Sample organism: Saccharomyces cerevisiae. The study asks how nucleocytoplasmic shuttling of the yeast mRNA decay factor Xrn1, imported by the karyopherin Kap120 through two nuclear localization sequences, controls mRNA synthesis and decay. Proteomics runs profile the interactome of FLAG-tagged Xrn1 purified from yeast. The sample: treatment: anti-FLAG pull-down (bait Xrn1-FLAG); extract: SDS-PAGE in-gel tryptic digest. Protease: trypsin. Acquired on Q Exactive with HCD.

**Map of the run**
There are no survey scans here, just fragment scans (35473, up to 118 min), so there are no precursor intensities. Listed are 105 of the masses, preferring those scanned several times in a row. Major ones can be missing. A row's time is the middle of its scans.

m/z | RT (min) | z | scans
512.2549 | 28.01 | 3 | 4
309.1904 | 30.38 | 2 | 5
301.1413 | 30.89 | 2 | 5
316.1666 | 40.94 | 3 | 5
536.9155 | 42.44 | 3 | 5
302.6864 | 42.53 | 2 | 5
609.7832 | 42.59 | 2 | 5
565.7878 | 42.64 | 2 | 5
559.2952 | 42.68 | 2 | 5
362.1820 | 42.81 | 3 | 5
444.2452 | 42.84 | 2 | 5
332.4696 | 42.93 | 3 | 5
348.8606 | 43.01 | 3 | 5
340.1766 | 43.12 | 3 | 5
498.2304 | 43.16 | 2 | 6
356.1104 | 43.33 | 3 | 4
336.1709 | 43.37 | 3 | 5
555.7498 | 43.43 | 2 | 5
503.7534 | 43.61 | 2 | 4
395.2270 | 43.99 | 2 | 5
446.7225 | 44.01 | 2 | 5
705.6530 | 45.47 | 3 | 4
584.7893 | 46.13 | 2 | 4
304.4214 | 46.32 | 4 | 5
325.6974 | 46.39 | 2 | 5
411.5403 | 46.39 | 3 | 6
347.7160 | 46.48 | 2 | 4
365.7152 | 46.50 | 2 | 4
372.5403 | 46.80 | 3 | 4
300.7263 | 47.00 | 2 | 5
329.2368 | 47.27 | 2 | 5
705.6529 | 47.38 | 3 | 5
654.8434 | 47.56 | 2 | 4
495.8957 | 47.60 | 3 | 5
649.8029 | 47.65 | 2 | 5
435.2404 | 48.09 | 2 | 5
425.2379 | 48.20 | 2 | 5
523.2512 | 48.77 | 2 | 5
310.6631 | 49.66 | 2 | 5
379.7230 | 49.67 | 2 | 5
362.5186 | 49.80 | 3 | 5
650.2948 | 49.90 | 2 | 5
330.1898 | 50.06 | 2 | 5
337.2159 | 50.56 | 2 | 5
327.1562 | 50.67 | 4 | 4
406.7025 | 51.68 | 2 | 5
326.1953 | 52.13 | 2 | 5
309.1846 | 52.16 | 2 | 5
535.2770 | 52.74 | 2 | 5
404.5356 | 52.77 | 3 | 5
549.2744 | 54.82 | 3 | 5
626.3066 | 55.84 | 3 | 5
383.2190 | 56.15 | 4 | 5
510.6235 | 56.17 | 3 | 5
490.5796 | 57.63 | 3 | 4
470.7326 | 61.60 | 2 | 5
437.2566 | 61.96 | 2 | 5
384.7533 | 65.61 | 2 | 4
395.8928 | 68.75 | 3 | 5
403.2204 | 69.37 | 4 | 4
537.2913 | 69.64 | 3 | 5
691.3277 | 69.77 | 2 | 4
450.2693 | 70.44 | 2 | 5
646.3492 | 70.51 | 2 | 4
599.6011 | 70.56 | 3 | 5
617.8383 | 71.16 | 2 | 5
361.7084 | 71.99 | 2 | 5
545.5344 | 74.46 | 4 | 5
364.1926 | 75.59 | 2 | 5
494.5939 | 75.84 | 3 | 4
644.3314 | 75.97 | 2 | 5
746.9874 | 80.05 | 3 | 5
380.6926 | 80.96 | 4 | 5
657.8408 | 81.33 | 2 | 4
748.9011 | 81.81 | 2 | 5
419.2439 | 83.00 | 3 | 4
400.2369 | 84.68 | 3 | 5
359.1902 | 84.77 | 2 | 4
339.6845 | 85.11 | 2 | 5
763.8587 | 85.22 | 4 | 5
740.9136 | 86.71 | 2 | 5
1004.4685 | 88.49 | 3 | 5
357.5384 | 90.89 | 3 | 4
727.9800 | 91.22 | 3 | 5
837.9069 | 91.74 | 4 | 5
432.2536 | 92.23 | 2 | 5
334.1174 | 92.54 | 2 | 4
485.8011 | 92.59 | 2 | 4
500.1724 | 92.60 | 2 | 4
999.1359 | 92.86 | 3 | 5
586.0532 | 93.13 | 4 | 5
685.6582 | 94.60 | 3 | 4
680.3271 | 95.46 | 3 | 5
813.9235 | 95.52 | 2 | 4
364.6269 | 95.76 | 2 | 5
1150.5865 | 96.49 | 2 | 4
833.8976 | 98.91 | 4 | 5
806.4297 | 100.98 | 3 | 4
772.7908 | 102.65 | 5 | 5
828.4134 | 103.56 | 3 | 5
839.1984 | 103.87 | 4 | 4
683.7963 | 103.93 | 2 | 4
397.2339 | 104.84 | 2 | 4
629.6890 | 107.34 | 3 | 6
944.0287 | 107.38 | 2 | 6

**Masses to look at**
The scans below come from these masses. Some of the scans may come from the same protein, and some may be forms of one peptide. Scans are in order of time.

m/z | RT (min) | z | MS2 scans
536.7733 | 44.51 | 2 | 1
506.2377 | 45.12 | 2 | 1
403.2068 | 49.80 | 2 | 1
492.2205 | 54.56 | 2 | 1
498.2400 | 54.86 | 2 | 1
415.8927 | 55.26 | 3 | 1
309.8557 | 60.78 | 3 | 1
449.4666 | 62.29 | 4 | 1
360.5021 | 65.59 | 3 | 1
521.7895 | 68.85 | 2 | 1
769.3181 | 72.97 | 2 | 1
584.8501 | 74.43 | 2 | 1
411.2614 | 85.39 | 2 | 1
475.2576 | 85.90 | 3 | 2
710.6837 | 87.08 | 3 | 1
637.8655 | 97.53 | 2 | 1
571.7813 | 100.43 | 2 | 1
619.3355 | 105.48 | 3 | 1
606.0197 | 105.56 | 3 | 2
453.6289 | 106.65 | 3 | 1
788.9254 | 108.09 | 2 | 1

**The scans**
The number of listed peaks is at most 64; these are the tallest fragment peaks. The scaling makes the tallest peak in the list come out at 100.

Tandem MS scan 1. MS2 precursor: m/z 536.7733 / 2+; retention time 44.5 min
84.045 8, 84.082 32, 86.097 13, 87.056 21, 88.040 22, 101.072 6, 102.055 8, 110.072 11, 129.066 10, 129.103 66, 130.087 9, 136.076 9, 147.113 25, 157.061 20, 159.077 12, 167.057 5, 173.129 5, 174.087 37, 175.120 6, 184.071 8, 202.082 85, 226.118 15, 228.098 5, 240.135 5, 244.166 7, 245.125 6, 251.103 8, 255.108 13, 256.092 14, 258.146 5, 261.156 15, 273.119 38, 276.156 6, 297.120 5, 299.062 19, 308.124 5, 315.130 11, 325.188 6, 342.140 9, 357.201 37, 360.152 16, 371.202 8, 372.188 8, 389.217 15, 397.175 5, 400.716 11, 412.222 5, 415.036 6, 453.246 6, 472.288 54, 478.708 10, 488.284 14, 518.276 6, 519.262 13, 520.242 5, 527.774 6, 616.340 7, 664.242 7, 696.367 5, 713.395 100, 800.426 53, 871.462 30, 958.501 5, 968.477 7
Labelled peaks: 147.113 = y1, 261.156 = y2, 389.217 = y3, 488.284 = y4, 616.340 = y5, 713.395 = y6, 357.201 = y6++, 800.426 = y7, 400.716 = y7++, 871.462 = y8, 958.501 = y9, 202.082 = b2, 273.119 = b3, 360.152 = b4, 129.103 = y1-H2O, 130.087 = y1-NH3, 371.202 = y3-H2O, 372.188 = y3-NH3, 696.367 = y6-NH3, 184.071 = b2-H2O, 255.108 = b3-H2O, 256.092 = b3-NH3, 342.140 = b4-H2O, 87.056 = a1, 174.087 = a2, 245.125 = a3, 527.774 = parent-H2O++, 159.077 = int. SA, 226.118 = int. PQ, 325.188 = int. PQV, 412.222 = int. SPQV, 453.246 = int. PQVQ, 84.045 = Q-NH3 immonium, 84.082 = K-NH3 immonium, 101.072 = Q immonium
Peptide: NSASPQVQNK (very high)
Source protein: U3 small nucleolar RNA-associated protein 10 (UTP10, P42945)

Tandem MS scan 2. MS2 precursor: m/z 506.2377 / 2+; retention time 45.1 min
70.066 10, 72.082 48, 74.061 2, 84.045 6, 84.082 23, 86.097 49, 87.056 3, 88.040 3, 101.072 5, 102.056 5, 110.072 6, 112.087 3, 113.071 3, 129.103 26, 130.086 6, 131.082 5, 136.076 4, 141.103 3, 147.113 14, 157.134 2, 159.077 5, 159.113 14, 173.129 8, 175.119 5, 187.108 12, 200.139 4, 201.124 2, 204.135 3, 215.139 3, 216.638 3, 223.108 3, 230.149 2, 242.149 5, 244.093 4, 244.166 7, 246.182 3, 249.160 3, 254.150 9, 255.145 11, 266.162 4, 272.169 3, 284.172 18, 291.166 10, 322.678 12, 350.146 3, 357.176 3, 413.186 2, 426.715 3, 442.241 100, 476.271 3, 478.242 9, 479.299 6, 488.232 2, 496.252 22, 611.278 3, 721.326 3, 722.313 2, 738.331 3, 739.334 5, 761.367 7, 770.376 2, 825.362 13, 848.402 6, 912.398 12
Labelled peaks: 147.113 = y1, 246.182 = y2, 476.271 = y4, 738.331 = y6, 825.362 = y7, 413.186 = y7++, 912.398 = y8, 187.108 = b2, 129.103 = y1-H2O, 130.086 = y1-NH3, 761.367 = y7-CH4SO, 848.402 = y8-CH4SO, 159.113 = a2, 72.082 = V immonium, 74.061 = T immonium, 84.045 = E-H2O immonium, 84.082 = K-NH3 immonium, 88.040 = D immonium, 102.056 = E immonium
Peptide: VSSDM[Oxidation]TEVK (very high)
Source protein: U3 small nucleolar RNA-associated protein 10 (UTP10, P42945)

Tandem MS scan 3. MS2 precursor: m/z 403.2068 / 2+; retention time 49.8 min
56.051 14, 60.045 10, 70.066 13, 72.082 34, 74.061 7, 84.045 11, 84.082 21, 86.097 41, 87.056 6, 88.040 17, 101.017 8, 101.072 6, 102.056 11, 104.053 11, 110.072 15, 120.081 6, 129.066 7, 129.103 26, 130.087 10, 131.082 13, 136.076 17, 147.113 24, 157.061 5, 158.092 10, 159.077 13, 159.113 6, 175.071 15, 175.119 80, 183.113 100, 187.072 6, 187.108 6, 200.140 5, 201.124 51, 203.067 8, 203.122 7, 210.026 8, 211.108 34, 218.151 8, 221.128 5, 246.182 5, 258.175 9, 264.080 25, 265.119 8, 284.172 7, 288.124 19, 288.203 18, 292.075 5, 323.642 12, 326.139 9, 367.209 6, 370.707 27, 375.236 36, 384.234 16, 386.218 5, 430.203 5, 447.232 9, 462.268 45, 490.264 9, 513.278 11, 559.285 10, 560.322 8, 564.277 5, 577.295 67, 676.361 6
Labelled peaks: 175.119 = y1, 288.203 = y2, 375.236 = y3, 462.268 = y4, 577.295 = y5, 676.361 = y6, 158.092 = y1-NH3, 559.285 = y5-H2O, 211.108 = b2-H2O, 326.139 = b3-H2O, 102.056 = a1, 201.124 = a2, 157.061 = int. SS-H2O, 175.071 = int. SS, 203.067 = int. DS, 60.045 = S immonium, 72.082 = V immonium, 84.045 = E-H2O immonium, 86.097 = L/I immonium, 88.040 = D immonium
Peptide: EVDSSIR (very high)
Source protein: U3 small nucleolar RNA-associated protein 10 (UTP10, P42945)

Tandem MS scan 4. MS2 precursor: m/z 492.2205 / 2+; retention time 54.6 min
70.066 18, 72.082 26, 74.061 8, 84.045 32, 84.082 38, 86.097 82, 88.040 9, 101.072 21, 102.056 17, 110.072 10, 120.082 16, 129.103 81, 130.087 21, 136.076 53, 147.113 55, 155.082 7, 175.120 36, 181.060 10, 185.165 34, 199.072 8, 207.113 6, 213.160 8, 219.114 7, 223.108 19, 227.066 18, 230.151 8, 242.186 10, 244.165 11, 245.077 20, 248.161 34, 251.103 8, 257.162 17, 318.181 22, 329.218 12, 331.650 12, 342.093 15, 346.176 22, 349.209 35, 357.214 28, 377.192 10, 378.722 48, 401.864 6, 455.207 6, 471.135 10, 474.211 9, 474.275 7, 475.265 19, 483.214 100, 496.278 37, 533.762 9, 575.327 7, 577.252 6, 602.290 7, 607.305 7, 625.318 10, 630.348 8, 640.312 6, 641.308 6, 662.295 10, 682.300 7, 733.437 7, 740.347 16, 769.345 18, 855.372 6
Labelled peaks: 147.113 = y1, 248.161 = y2, 349.209 = y3, 496.278 = y4, 625.318 = y5, 740.347 = y6, 855.372 = y7, 129.103 = y1-H2O, 130.087 = y1-NH3, 230.151 = y2-H2O, 607.305 = y5-H2O, 227.066 = b2-NH3, 342.093 = b3-NH3, 471.135 = b4-NH3, 101.072 = a1, 483.214 = parent-H2O++, 74.061 = T immonium, 84.045 = E-H2O immonium, 84.082 = K-NH3 immonium, 88.040 = D immonium, 102.056 = E immonium, 120.082 = F immonium
Peptide: QDDEFTTK (very high)
Source protein: U3 small nucleolar RNA-associated protein 10 (UTP10, P42945)

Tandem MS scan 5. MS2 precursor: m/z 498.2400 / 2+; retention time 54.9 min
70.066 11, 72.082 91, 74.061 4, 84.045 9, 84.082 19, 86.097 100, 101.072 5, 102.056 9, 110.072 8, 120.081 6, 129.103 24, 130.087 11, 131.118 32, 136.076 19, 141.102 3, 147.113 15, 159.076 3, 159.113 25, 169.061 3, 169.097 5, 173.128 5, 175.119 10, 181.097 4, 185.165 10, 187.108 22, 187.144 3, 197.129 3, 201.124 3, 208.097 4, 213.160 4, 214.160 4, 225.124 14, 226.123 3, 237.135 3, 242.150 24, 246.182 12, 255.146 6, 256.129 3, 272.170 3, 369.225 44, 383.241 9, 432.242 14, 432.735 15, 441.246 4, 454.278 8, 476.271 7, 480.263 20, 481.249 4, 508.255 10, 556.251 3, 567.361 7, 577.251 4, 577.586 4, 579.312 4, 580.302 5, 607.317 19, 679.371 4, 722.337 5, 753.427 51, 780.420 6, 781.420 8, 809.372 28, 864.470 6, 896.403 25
Relative to scan 2, this peptide measures about 16.00 Da lighter. Shared peaks include scan 2's b2, y1, y2 and y4. Shifted by that mass: scan 2's y6 to 722.337, y7 to 809.372, y8 to 896.403.
Labelled peaks: 147.113 = y1, 246.182 = y2, 476.271 = y4, 607.317 = y5, 722.337 = y6, 809.372 = y7, 896.403 = y8, 187.108 = b2, 129.103 = y1-H2O, 130.087 = y1-NH3, 169.097 = b2-H2O, 256.129 = b3-H2O, 159.113 = a2, 72.082 = V immonium, 74.061 = T immonium, 84.045 = E-H2O immonium, 84.082 = K-NH3 immonium, 102.056 = E immonium
Peptide: VSSDMTEVK (very high)
Source protein: U3 small nucleolar RNA-associated protein 10 (UTP10, P42945)

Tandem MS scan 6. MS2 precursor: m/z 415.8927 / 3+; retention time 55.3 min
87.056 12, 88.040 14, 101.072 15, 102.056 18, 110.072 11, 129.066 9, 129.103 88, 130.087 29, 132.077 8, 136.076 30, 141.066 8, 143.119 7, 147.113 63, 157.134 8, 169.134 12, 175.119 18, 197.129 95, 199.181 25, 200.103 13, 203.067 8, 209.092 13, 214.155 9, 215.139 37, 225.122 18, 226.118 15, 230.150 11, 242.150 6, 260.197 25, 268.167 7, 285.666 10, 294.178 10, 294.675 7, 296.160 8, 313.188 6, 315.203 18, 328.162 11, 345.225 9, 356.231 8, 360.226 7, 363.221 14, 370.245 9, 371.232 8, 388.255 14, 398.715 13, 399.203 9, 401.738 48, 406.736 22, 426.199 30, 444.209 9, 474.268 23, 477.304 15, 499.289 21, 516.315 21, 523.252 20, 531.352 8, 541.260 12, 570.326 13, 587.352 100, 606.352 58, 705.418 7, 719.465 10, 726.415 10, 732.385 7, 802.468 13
Labelled peaks: 147.113 = y1, 477.304 = y4, 606.352 = y5, 705.418 = y6, 802.468 = y7, 401.738 = y7++, 242.150 = b2, 444.209 = b4, 541.260 = b5, 129.103 = y1-H2O, 130.087 = y1-NH3, 230.150 = y4-H2O++, 294.675 = y5-H2O++, 225.122 = b2-NH3, 426.199 = b4-H2O, 523.252 = b5-H2O, 101.072 = a1, 214.155 = a2, 88.040 = D immonium, 102.056 = E immonium
Peptide: QLSDPVETTKK (high)
Source protein: U3 small nucleolar RNA-associated protein 10 (UTP10, P42945)

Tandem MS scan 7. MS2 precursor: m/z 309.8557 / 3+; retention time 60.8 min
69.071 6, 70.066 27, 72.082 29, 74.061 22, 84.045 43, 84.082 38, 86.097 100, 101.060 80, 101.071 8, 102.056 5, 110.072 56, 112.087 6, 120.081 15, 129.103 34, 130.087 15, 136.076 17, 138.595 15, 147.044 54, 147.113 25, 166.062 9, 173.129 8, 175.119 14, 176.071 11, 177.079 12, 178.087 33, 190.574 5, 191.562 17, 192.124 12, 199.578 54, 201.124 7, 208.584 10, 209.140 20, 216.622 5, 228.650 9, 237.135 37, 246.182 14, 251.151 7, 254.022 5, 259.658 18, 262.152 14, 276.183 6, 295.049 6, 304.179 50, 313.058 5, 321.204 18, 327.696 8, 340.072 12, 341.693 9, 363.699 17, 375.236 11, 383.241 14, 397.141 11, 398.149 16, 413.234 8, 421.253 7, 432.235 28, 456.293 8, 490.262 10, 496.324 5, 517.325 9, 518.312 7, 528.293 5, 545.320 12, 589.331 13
Labelled peaks: 147.113 = y1, 74.061 = y1++, 246.182 = y2, 383.241 = y3, 192.124 = y3++, 496.324 = y4, 304.179 = b2, 432.235 = b3, 216.622 = b3++, 545.320 = b4, 341.693 = b5++, 129.103 = y1-H2O, 130.087 = y1-NH3, 528.293 = b4-NH3, 276.183 = a2, 517.325 = a4, 72.082 = V immonium, 84.045 = Q-NH3 immonium, 84.082 = K-NH3 immonium, 86.097 = L/I immonium, 101.071 = Q immonium, 110.072 = H immonium, 112.087 = R-NH3 immonium, 120.081 = F immonium
Peptide: RFQIHVK (very high)
Source protein: U3 small nucleolar RNA-associated protein 10 (UTP10, P42945)

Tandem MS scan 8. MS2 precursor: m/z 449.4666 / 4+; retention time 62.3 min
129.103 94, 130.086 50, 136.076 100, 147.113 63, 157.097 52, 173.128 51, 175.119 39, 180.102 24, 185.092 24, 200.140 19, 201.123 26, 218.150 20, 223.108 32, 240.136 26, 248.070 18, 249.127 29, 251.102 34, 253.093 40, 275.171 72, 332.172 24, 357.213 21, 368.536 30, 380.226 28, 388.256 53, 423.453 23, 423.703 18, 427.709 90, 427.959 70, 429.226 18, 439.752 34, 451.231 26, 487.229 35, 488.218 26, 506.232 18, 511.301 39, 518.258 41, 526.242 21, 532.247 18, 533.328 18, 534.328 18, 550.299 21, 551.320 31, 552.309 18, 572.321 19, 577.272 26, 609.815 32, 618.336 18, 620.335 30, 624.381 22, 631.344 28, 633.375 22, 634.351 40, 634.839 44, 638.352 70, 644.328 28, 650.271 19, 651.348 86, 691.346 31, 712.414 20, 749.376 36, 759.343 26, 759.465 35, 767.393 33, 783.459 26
Labelled peaks: 147.113 = y1, 511.301 = y4, 624.381 = y5, 552.309 = y9++, 368.536 = y9+++, 609.815 = y10++, 691.346 = y11++, 427.709 = y14++++, 185.092 = b2, 129.103 = y1-H2O, 130.086 = y1-NH3, 357.213 = y3-NH3, 157.097 = a2, 136.076 = Y immonium, 427.959 = y14++++ isotope
Peptide: SPNDYDDHQVLHQVK (very high)
Source protein: Myosin-3 (MYO3, P36006)

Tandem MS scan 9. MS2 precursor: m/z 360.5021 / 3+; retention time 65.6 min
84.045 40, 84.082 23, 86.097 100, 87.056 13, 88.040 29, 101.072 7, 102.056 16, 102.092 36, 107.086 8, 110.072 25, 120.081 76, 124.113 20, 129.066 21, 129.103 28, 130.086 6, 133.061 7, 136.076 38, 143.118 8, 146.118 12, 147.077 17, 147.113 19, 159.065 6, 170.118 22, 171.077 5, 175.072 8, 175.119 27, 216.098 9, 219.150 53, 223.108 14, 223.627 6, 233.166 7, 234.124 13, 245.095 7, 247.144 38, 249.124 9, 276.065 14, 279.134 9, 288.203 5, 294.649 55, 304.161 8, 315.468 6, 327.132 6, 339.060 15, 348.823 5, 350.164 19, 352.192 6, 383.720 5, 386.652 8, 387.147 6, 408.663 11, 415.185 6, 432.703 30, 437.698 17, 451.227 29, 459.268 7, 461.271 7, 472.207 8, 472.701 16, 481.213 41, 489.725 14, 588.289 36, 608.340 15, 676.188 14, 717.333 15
Labelled peaks: 175.119 = y1, 304.161 = y2, 451.227 = y3, 588.289 = y4, 294.649 = y4++, 717.333 = y5, 432.703 = y6++, 489.725 = y7++, 216.098 = b2, 350.164 = y5-H2O++, 481.213 = y7-NH3++, 84.045 = E-H2O immonium, 87.056 = N immonium, 102.056 = E immonium, 110.072 = H immonium, 120.081 = F immonium
Peptide: TNFEHFER (very high)
Source protein: U3 small nucleolar RNA-associated protein 10 (UTP10, P42945)

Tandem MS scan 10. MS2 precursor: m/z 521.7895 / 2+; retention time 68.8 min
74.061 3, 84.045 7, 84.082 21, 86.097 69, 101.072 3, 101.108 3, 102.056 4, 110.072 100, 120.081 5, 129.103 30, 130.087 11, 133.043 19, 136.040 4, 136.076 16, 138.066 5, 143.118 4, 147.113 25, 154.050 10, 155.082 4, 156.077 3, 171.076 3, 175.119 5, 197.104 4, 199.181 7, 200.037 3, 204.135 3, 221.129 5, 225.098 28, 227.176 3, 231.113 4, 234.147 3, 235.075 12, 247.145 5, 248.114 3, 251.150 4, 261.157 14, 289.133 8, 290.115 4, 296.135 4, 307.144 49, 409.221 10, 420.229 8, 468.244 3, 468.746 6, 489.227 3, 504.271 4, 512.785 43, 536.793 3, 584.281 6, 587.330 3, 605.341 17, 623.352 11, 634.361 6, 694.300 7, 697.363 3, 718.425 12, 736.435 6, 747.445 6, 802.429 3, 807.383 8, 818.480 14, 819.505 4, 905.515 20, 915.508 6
Labelled peaks: 147.113 = y1, 307.144 = y2, 420.229 = y3, 634.361 = y5, 747.445 = y6, 818.480 = y7, 905.515 = y8, 225.098 = b2, 296.135 = b3, 409.221 = b4, 623.352 = b6, 736.435 = b7, 129.103 = y1-H2O, 130.087 = y1-NH3, 289.133 = y2-H2O, 290.115 = y2-NH3, 605.341 = b6-H2O, 718.425 = b7-H2O, 197.104 = a2, 512.785 = parent-H2O++, 199.181 = int. LL-CO, 227.176 = int. LL, 74.061 = T immonium, 84.082 = K-NH3 immonium, 86.097 = L/I immonium, 101.108 = K immonium, 110.072 = H immonium, 133.043 = C(cam) immonium
Peptide: HSALLTIC[Carbamidomethyl]K (very high)
Source protein: U3 small nucleolar RNA-associated protein 10 (UTP10, P42945)

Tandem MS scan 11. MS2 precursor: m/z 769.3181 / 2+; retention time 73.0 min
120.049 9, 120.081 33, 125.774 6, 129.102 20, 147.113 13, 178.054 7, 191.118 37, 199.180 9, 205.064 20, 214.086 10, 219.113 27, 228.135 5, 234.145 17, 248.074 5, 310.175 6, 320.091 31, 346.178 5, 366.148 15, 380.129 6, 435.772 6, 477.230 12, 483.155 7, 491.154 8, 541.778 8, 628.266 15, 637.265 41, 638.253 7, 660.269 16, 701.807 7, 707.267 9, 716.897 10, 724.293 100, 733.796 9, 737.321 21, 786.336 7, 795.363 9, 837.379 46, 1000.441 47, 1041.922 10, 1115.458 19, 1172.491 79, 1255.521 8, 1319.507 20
Labelled peaks: 147.113 = y1, 234.145 = y2, 477.230 = y4, 637.265 = y5, 724.293 = y6, 837.379 = y7, 1000.441 = y8, 1115.458 = y9, 1172.491 = y10, 660.269 = y11++, 733.796 = y12++, 219.113 = b2, 366.148 = b3, 129.102 = y1-H2O, 707.267 = y6-NH3, 1255.521 = y11-CH4SO, 628.266 = y11-CH4SO++, 191.118 = a2, 737.321 = parent-CH4SO++, 205.064 = int. M[Oxidation]G, 320.091 = int. M[Oxidation]GD, 483.155 = int. M[Oxidation]GDY, 491.154 = int. SC[Carbamidomethyl]NE, 120.081 = F immonium
Peptide: AFM[Oxidation]GDYLSC[Carbamidomethyl]NESK (very high)
Source protein: Myosin-3 (MYO3, P36006) (or a close relative)

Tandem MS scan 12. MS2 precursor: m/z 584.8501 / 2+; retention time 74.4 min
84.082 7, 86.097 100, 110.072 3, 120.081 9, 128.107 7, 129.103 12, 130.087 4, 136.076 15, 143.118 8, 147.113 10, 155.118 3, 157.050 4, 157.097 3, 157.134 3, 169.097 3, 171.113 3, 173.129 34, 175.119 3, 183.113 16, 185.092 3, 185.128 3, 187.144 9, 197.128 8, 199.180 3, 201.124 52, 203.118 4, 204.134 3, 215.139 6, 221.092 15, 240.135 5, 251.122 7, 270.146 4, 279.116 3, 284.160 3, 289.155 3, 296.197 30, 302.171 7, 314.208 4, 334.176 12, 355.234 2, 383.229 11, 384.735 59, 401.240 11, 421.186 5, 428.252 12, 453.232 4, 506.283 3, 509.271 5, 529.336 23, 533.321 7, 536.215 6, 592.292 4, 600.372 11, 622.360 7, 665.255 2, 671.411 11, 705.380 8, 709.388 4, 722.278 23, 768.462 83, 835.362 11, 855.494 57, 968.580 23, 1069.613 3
Labelled peaks: 147.113 = y1, 529.336 = y5, 600.372 = y6, 671.411 = y7, 768.462 = y8, 384.735 = y8++, 855.494 = y9, 428.252 = y9++, 968.580 = y10, 201.124 = b2, 314.208 = b3, 401.240 = b4, 129.103 = y1-H2O, 130.087 = y1-NH3, 183.113 = b2-H2O, 296.197 = b3-H2O, 383.229 = b4-H2O, 622.360 = b7-H2O, 173.129 = a2, 157.097 = int. SP-CO, 157.134 = int. AL-CO, 169.097 = int. PA, 185.092 = int. SP, 185.128 = int. AL, 187.144 = int. TI-CO, 197.128 = int. TI-H2O, 215.139 = int. TI, 240.135 = int. PAA, 270.146 = int. APT, 284.160 = int. TIS-H2O, 302.171 = int. TIS, 509.271 = int. PAAPTA, 84.082 = K-NH3 immonium, 86.097 = L/I immonium
Peptide: VTISPAAPTALK (very high)
Source protein: U3 small nucleolar RNA-associated protein 10 (UTP10, P42945)

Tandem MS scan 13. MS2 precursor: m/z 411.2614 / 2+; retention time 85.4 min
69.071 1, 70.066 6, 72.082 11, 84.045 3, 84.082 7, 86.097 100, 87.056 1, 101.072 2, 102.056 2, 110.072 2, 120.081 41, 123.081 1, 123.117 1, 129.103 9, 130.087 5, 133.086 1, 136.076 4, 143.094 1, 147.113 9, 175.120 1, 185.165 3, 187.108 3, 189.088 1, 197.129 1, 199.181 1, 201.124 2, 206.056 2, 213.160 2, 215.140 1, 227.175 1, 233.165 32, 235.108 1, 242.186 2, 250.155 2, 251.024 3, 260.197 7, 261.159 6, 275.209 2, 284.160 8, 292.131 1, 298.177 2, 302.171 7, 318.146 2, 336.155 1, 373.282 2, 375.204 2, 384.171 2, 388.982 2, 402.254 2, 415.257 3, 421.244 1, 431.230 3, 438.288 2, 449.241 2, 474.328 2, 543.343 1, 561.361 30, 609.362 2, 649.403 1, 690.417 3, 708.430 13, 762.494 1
Labelled peaks: 147.113 = y1, 260.197 = y2, 373.282 = y3, 474.328 = y4, 561.361 = y5, 708.430 = y6, 261.159 = b2, 449.241 = b4, 129.103 = y1-H2O, 130.087 = y1-NH3, 242.186 = y2-H2O, 690.417 = y6-H2O, 431.230 = b4-H2O, 233.165 = a2, 421.244 = a4, 402.254 = parent-H2O++, 189.088 = int. ST, 197.129 = int. TL-H2O, 199.181 = int. LI-CO, 215.140 = int. TL, 227.175 = int. LI, 235.108 = int. FS, 284.160 = int. STL-H2O, 302.171 = int. STL, 318.146 = int. FST-H2O, 336.155 = int. FST, 415.257 = int. STLI, 84.082 = K-NH3 immonium, 86.097 = L/I immonium, 120.081 = F immonium
Peptide: LFSTLIK (very high)
Source protein: U3 small nucleolar RNA-associated protein 10 (UTP10, P42945)

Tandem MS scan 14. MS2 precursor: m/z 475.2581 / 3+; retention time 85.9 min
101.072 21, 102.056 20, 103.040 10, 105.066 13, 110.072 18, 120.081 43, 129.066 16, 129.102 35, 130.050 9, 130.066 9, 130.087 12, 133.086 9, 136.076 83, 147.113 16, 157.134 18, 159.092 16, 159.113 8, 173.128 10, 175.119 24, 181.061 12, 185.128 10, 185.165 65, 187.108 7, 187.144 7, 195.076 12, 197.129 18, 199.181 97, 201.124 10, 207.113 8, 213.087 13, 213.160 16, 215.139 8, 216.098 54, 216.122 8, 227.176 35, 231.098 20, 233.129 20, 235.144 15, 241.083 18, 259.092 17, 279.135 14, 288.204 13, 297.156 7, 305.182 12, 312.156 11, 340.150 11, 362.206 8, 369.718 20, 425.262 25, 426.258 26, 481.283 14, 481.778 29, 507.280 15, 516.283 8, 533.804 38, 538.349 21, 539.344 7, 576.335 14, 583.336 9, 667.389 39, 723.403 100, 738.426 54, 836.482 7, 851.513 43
Labelled peaks: 175.119 = y1, 288.204 = y2, 425.262 = y3, 538.349 = y4, 667.389 = y5, 738.426 = y6, 369.718 = y6++, 851.513 = y7, 426.258 = y7++, 533.804 = y9++, 583.336 = y10++, 259.092 = b2, 481.283 = y8-H2O++, 481.778 = y8-NH3++, 241.083 = b2-H2O, 340.150 = b3-H2O, 102.056 = a1, 231.098 = a2, 101.072 = Q immonium, 110.072 = H immonium
Peptide: EEVSQLAELHLR (very high)
Source protein: U3 small nucleolar RNA-associated protein 10 (UTP10, P42945)

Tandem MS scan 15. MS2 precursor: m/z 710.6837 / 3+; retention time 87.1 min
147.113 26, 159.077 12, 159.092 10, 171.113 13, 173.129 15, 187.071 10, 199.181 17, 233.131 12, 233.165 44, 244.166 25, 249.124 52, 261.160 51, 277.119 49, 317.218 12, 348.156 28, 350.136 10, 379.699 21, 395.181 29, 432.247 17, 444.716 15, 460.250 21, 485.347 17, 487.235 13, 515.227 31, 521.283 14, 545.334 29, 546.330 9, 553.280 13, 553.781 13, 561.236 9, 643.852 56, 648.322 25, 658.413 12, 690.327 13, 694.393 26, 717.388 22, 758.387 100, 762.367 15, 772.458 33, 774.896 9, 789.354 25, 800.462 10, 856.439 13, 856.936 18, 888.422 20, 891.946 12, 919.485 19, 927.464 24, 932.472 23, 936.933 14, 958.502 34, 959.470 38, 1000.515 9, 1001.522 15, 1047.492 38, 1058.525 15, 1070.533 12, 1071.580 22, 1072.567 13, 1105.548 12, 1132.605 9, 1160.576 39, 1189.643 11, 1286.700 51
Labelled peaks: 147.113 = y1, 485.347 = y4, 1132.605 = y11, 1189.643 = y12, 1286.700 = y13, 643.852 = y13++, 717.388 = y14++, 774.896 = y15++, 856.439 = y16++, 891.946 = y17++, 927.464 = y18++, 277.119 = b2, 348.156 = b3, 249.124 = a2, 350.136 = int. AYD, 856.936 = y16++ isotope
Peptide: FEAAYDFPGSGSSSELPLKK (very high)
Source protein: Myosin-3 (MYO3, P36006)

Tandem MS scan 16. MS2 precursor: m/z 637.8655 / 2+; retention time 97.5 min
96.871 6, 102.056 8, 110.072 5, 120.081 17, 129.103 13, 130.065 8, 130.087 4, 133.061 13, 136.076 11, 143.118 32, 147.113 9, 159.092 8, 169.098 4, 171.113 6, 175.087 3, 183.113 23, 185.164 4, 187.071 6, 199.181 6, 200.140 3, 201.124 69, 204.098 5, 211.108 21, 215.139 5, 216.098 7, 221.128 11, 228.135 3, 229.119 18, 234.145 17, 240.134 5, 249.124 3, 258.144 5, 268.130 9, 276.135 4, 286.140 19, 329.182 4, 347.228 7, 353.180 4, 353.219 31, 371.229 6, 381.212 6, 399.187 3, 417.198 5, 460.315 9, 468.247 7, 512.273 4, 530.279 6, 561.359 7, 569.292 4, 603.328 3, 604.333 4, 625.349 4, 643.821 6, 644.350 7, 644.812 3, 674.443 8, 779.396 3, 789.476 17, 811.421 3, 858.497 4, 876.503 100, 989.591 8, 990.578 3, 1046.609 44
Labelled peaks: 147.113 = y1, 234.145 = y2, 347.228 = y3, 460.315 = y4, 561.359 = y5, 674.443 = y6, 789.476 = y7, 876.503 = y8, 989.591 = y9, 1046.609 = y10, 229.119 = b2, 286.140 = b3, 129.103 = y1-H2O, 130.087 = y1-NH3, 858.497 = y8-H2O, 211.108 = b2-H2O, 268.130 = b3-H2O, 381.212 = b4-H2O, 468.247 = b5-H2O, 102.056 = a1, 201.124 = a2, 258.144 = a3, 143.118 = int. GI-CO, 171.113 = int. GI, 215.139 = int. LT, 417.198 = int. SDLT
Peptide: EVGISDLTLLSK (very high)
Source protein: Myosin-3 (MYO3, P36006)

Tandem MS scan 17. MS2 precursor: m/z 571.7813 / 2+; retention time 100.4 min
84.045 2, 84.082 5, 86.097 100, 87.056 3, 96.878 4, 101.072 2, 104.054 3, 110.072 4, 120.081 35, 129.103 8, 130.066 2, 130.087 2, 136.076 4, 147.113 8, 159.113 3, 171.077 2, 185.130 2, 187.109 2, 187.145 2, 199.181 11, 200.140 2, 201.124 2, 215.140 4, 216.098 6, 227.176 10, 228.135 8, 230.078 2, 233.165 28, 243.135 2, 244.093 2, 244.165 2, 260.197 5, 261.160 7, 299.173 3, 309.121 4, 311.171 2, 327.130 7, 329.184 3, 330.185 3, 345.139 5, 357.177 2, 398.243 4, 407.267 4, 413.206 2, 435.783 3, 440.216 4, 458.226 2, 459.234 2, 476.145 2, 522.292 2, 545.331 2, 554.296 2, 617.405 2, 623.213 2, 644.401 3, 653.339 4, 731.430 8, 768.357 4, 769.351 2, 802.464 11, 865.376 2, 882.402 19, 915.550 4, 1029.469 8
Labelled peaks: 147.113 = y1, 260.197 = y2, 407.267 = y3, 522.292 = y4, 653.339 = y5, 768.357 = y6, 882.402 = y7, 1029.469 = y8, 261.160 = b2, 129.103 = y1-H2O, 130.087 = y1-NH3, 865.376 = y7-NH3, 233.165 = a2, 230.078 = int. ND, 476.145 = int. NDMD, 84.082 = K-NH3 immonium, 86.097 = L/I immonium, 87.056 = N immonium, 104.054 = M immonium, 120.081 = F immonium
Peptide: LFNDMDFLK (very high)
Source protein: U3 small nucleolar RNA-associated protein 10 (UTP10, P42945)
Probable second peptide in the scan: GGIIASVGDILK (2+, m/z 571.84): 228.135 = b3, 545.331 = y5, 644.401 = y6, 731.430 = y7, 802.464 = y8, 915.550 = y9

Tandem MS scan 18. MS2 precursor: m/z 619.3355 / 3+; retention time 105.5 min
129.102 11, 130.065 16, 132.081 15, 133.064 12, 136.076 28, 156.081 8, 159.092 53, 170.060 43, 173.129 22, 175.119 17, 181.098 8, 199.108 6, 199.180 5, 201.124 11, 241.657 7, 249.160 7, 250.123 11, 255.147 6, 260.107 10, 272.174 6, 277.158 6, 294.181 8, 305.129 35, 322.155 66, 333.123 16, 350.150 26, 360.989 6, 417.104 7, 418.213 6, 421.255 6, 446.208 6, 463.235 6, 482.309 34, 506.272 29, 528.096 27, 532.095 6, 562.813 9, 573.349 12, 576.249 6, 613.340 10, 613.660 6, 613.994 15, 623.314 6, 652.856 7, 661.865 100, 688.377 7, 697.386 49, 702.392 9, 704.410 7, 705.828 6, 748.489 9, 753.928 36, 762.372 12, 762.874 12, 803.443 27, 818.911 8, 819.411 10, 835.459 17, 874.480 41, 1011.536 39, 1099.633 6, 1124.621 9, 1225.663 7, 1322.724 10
Labelled peaks: 175.119 = y1, 573.349 = y4, 702.392 = y5, 803.443 = y6, 874.480 = y7, 1011.536 = y8, 506.272 = y8++, 1124.621 = y9, 562.813 = y9++, 1225.663 = y10, 613.340 = y10++, 1322.724 = y11, 661.865 = y11++, 697.386 = y12++, 753.928 = y13++, 835.459 = y14++, 350.150 = b2, 463.235 = b3, 652.856 = y11-H2O++, 688.377 = y12-H2O++, 322.155 = a2, 613.660 = parent-NH3+++, 181.098 = int. PT-H2O, 199.108 = int. PT, 136.076 = Y immonium, 159.092 = W immonium
Peptide: WYLAPTLHATEWLVR (very high)
Source protein: U3 small nucleolar RNA-associated protein 10 (UTP10, P42945)

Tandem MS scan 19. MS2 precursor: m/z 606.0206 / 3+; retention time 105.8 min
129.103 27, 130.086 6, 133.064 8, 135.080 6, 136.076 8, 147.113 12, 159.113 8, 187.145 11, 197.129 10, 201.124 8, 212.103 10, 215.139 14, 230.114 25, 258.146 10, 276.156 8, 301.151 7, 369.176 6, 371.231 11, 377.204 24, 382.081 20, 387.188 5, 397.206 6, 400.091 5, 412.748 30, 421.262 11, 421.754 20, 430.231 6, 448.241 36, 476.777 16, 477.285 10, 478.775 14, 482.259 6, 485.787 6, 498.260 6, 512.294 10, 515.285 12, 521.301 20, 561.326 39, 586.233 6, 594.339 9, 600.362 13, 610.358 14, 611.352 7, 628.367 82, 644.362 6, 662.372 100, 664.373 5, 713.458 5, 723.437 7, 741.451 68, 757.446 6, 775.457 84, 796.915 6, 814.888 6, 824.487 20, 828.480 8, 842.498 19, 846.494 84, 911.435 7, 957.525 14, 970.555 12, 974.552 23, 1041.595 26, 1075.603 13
Labelled peaks: 147.113 = y1, 276.156 = y2, 377.204 = y3, 448.241 = y4, 561.326 = y5, 662.372 = y6, 775.457 = y7, 846.494 = y8, 974.552 = y9, 1075.603 = y10, 371.231 = b3, 515.285 = b5, 258.146 = b5++, 628.367 = b6, 741.451 = b7, 842.498 = b8, 421.754 = b8++, 970.555 = b9, 485.787 = b9++, 1041.595 = b10, 521.301 = b10++, 129.103 = y1-H2O, 130.086 = y1-NH3, 430.231 = y4-H2O, 644.362 = y6-H2O, 757.446 = y7-H2O, 828.480 = y8-H2O, 957.525 = y9-NH3, 478.775 = y9-H2O++, 498.260 = b5-NH3, 610.358 = b6-H2O, 723.437 = b7-H2O, 824.487 = b8-H2O, 412.748 = b8-H2O++, 476.777 = b9-H2O++, 512.294 = b10-H2O++, 713.458 = a7, 187.145 = int. LT-CO, 197.129 = int. LT-H2O, 201.124 = int. SI, 212.103 = int. TQ-H2O, 215.139 = int. LT, 230.114 = int. TQ, 301.151 = int. TQA, 387.188 = int. LEGS
Peptide: KLEGSILTQALTLATEK (very high)
Source protein: U3 small nucleolar RNA-associated protein 10 (UTP10, P42945)

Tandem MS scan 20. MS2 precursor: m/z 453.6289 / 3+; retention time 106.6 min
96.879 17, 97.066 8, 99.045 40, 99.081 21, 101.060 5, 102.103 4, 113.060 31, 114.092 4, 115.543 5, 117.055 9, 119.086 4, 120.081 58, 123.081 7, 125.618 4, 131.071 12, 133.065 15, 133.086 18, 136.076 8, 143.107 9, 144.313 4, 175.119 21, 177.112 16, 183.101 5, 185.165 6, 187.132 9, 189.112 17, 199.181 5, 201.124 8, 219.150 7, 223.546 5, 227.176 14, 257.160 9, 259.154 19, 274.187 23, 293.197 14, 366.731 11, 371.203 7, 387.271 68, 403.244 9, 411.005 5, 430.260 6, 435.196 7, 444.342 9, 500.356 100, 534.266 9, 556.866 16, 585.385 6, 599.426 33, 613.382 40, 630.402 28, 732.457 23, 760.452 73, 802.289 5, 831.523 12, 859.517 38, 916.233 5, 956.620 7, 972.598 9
Labelled peaks: 175.119 = y1, 274.187 = y2, 387.271 = y3, 500.356 = y4, 599.426 = y5, 956.620 = y8, 556.866 = y9++, 630.402 = y10++, 403.244 = b3, 613.382 = b5, 760.452 = b6, 859.517 = b7, 430.260 = b7++, 972.598 = b8, 257.160 = y2-NH3, 219.150 = a2, 585.385 = a5, 732.457 = a6, 831.523 = a7, 199.181 = int. IL-CO, 227.176 = int. IL, 120.081 = F immonium
Peptide: VFRPLFVILVR (very high)
Source protein: U3 small nucleolar RNA-associated protein 10 (UTP10, P42945)

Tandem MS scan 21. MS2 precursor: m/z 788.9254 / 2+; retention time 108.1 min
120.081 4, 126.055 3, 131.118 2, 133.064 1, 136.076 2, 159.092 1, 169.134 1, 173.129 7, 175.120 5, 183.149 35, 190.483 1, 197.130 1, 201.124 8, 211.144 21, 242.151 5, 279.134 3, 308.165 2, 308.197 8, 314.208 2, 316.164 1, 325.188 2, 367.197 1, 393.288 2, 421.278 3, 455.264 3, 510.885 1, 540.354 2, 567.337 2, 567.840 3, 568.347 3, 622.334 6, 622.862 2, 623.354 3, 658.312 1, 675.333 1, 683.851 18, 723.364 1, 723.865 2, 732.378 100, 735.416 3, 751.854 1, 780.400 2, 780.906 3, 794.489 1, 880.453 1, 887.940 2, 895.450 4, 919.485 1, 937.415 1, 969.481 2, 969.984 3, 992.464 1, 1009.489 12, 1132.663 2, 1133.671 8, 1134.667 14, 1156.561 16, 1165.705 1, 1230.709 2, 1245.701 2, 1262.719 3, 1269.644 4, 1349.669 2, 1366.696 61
Labelled peaks: 175.120 = y1, 622.334 = y5, 735.416 = y6, 895.450 = y7, 1009.489 = y8, 1269.644 = y10, 1366.696 = y11, 683.851 = y11++, 732.378 = y12++, 211.144 = b2, 308.197 = b3, 421.278 = b4, 568.347 = b5, 992.464 = y8-NH3, 1349.669 = y11-NH3, 675.333 = y11-NH3++, 723.865 = y12-NH3++, 183.149 = a2, 393.288 = a4, 540.354 = a5, 780.400 = parent-NH3++, 173.129 = int. LS-CO, 201.124 = int. LS, 455.264 = int. PPLF, 120.081 = F immonium, 780.906 = parent-NH3++ isotope
Peptide: LPPLFNC[Carbamidomethyl]LSNFVR (high)
Source protein: U3 small nucleolar RNA-associated protein 10 (UTP10, P42945)

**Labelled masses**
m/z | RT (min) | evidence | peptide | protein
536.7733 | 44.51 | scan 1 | NSASPQVQNK | UTP10
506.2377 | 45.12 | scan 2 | VSSDM[Oxidation]TEVK | UTP10
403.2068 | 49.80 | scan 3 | EVDSSIR | UTP10
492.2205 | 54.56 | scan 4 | QDDEFTTK | UTP10
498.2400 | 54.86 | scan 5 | VSSDMTEVK | UTP10
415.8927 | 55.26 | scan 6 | QLSDPVETTKK | UTP10
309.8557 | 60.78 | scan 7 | RFQIHVK | UTP10
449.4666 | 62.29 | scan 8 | SPNDYDDHQVLHQVK | MYO3
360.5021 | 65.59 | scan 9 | TNFEHFER | UTP10
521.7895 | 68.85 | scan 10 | HSALLTIC[Carbamidomethyl]K | UTP10
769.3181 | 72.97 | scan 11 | AFM[Oxidation]GDYLSC[Carbamidomethyl]NESK | MYO3 (or a close relative)
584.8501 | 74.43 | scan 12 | VTISPAAPTALK | UTP10
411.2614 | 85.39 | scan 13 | LFSTLIK | UTP10
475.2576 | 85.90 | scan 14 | EEVSQLAELHLR | UTP10
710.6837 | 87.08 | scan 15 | FEAAYDFPGSGSSSELPLKK | MYO3
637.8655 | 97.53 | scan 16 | EVGISDLTLLSK | MYO3
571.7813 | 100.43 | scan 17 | LFNDMDFLK | UTP10
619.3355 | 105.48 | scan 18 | WYLAPTLHATEWLVR | UTP10
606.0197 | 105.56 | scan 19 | KLEGSILTQALTLATEK | UTP10
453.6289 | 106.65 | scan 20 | VFRPLFVILVR | UTP10
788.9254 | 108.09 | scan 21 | LPPLFNC[Carbamidomethyl]LSNFVR | UTP10

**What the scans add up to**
- Scans 1, 2, 3, 4, 5, 6, 7, 9, 10, 12, 13, 14, 17, 18, 19, 20 and 21: 16 peptides of U3 small nucleolar RNA-associated protein 10 (UTP10, P42945). These scans cover residues 109-130, 157-169, 182-190, 293-301, 450-460, 529-540, 711-718, 838-849, 931-940, 974-981, 1028-1034, 1323-1348, 1431-1437 and 1543-1553 of its 1769 residues.
- Scans 8, 11, 15 and 16: 4 peptides of Myosin-3 (MYO3, P36006). These scans cover residues 35-46, 613-627, 783-795 and 1125-1144 of its 1272 residues. 1 of the peptides could also come from a close relative.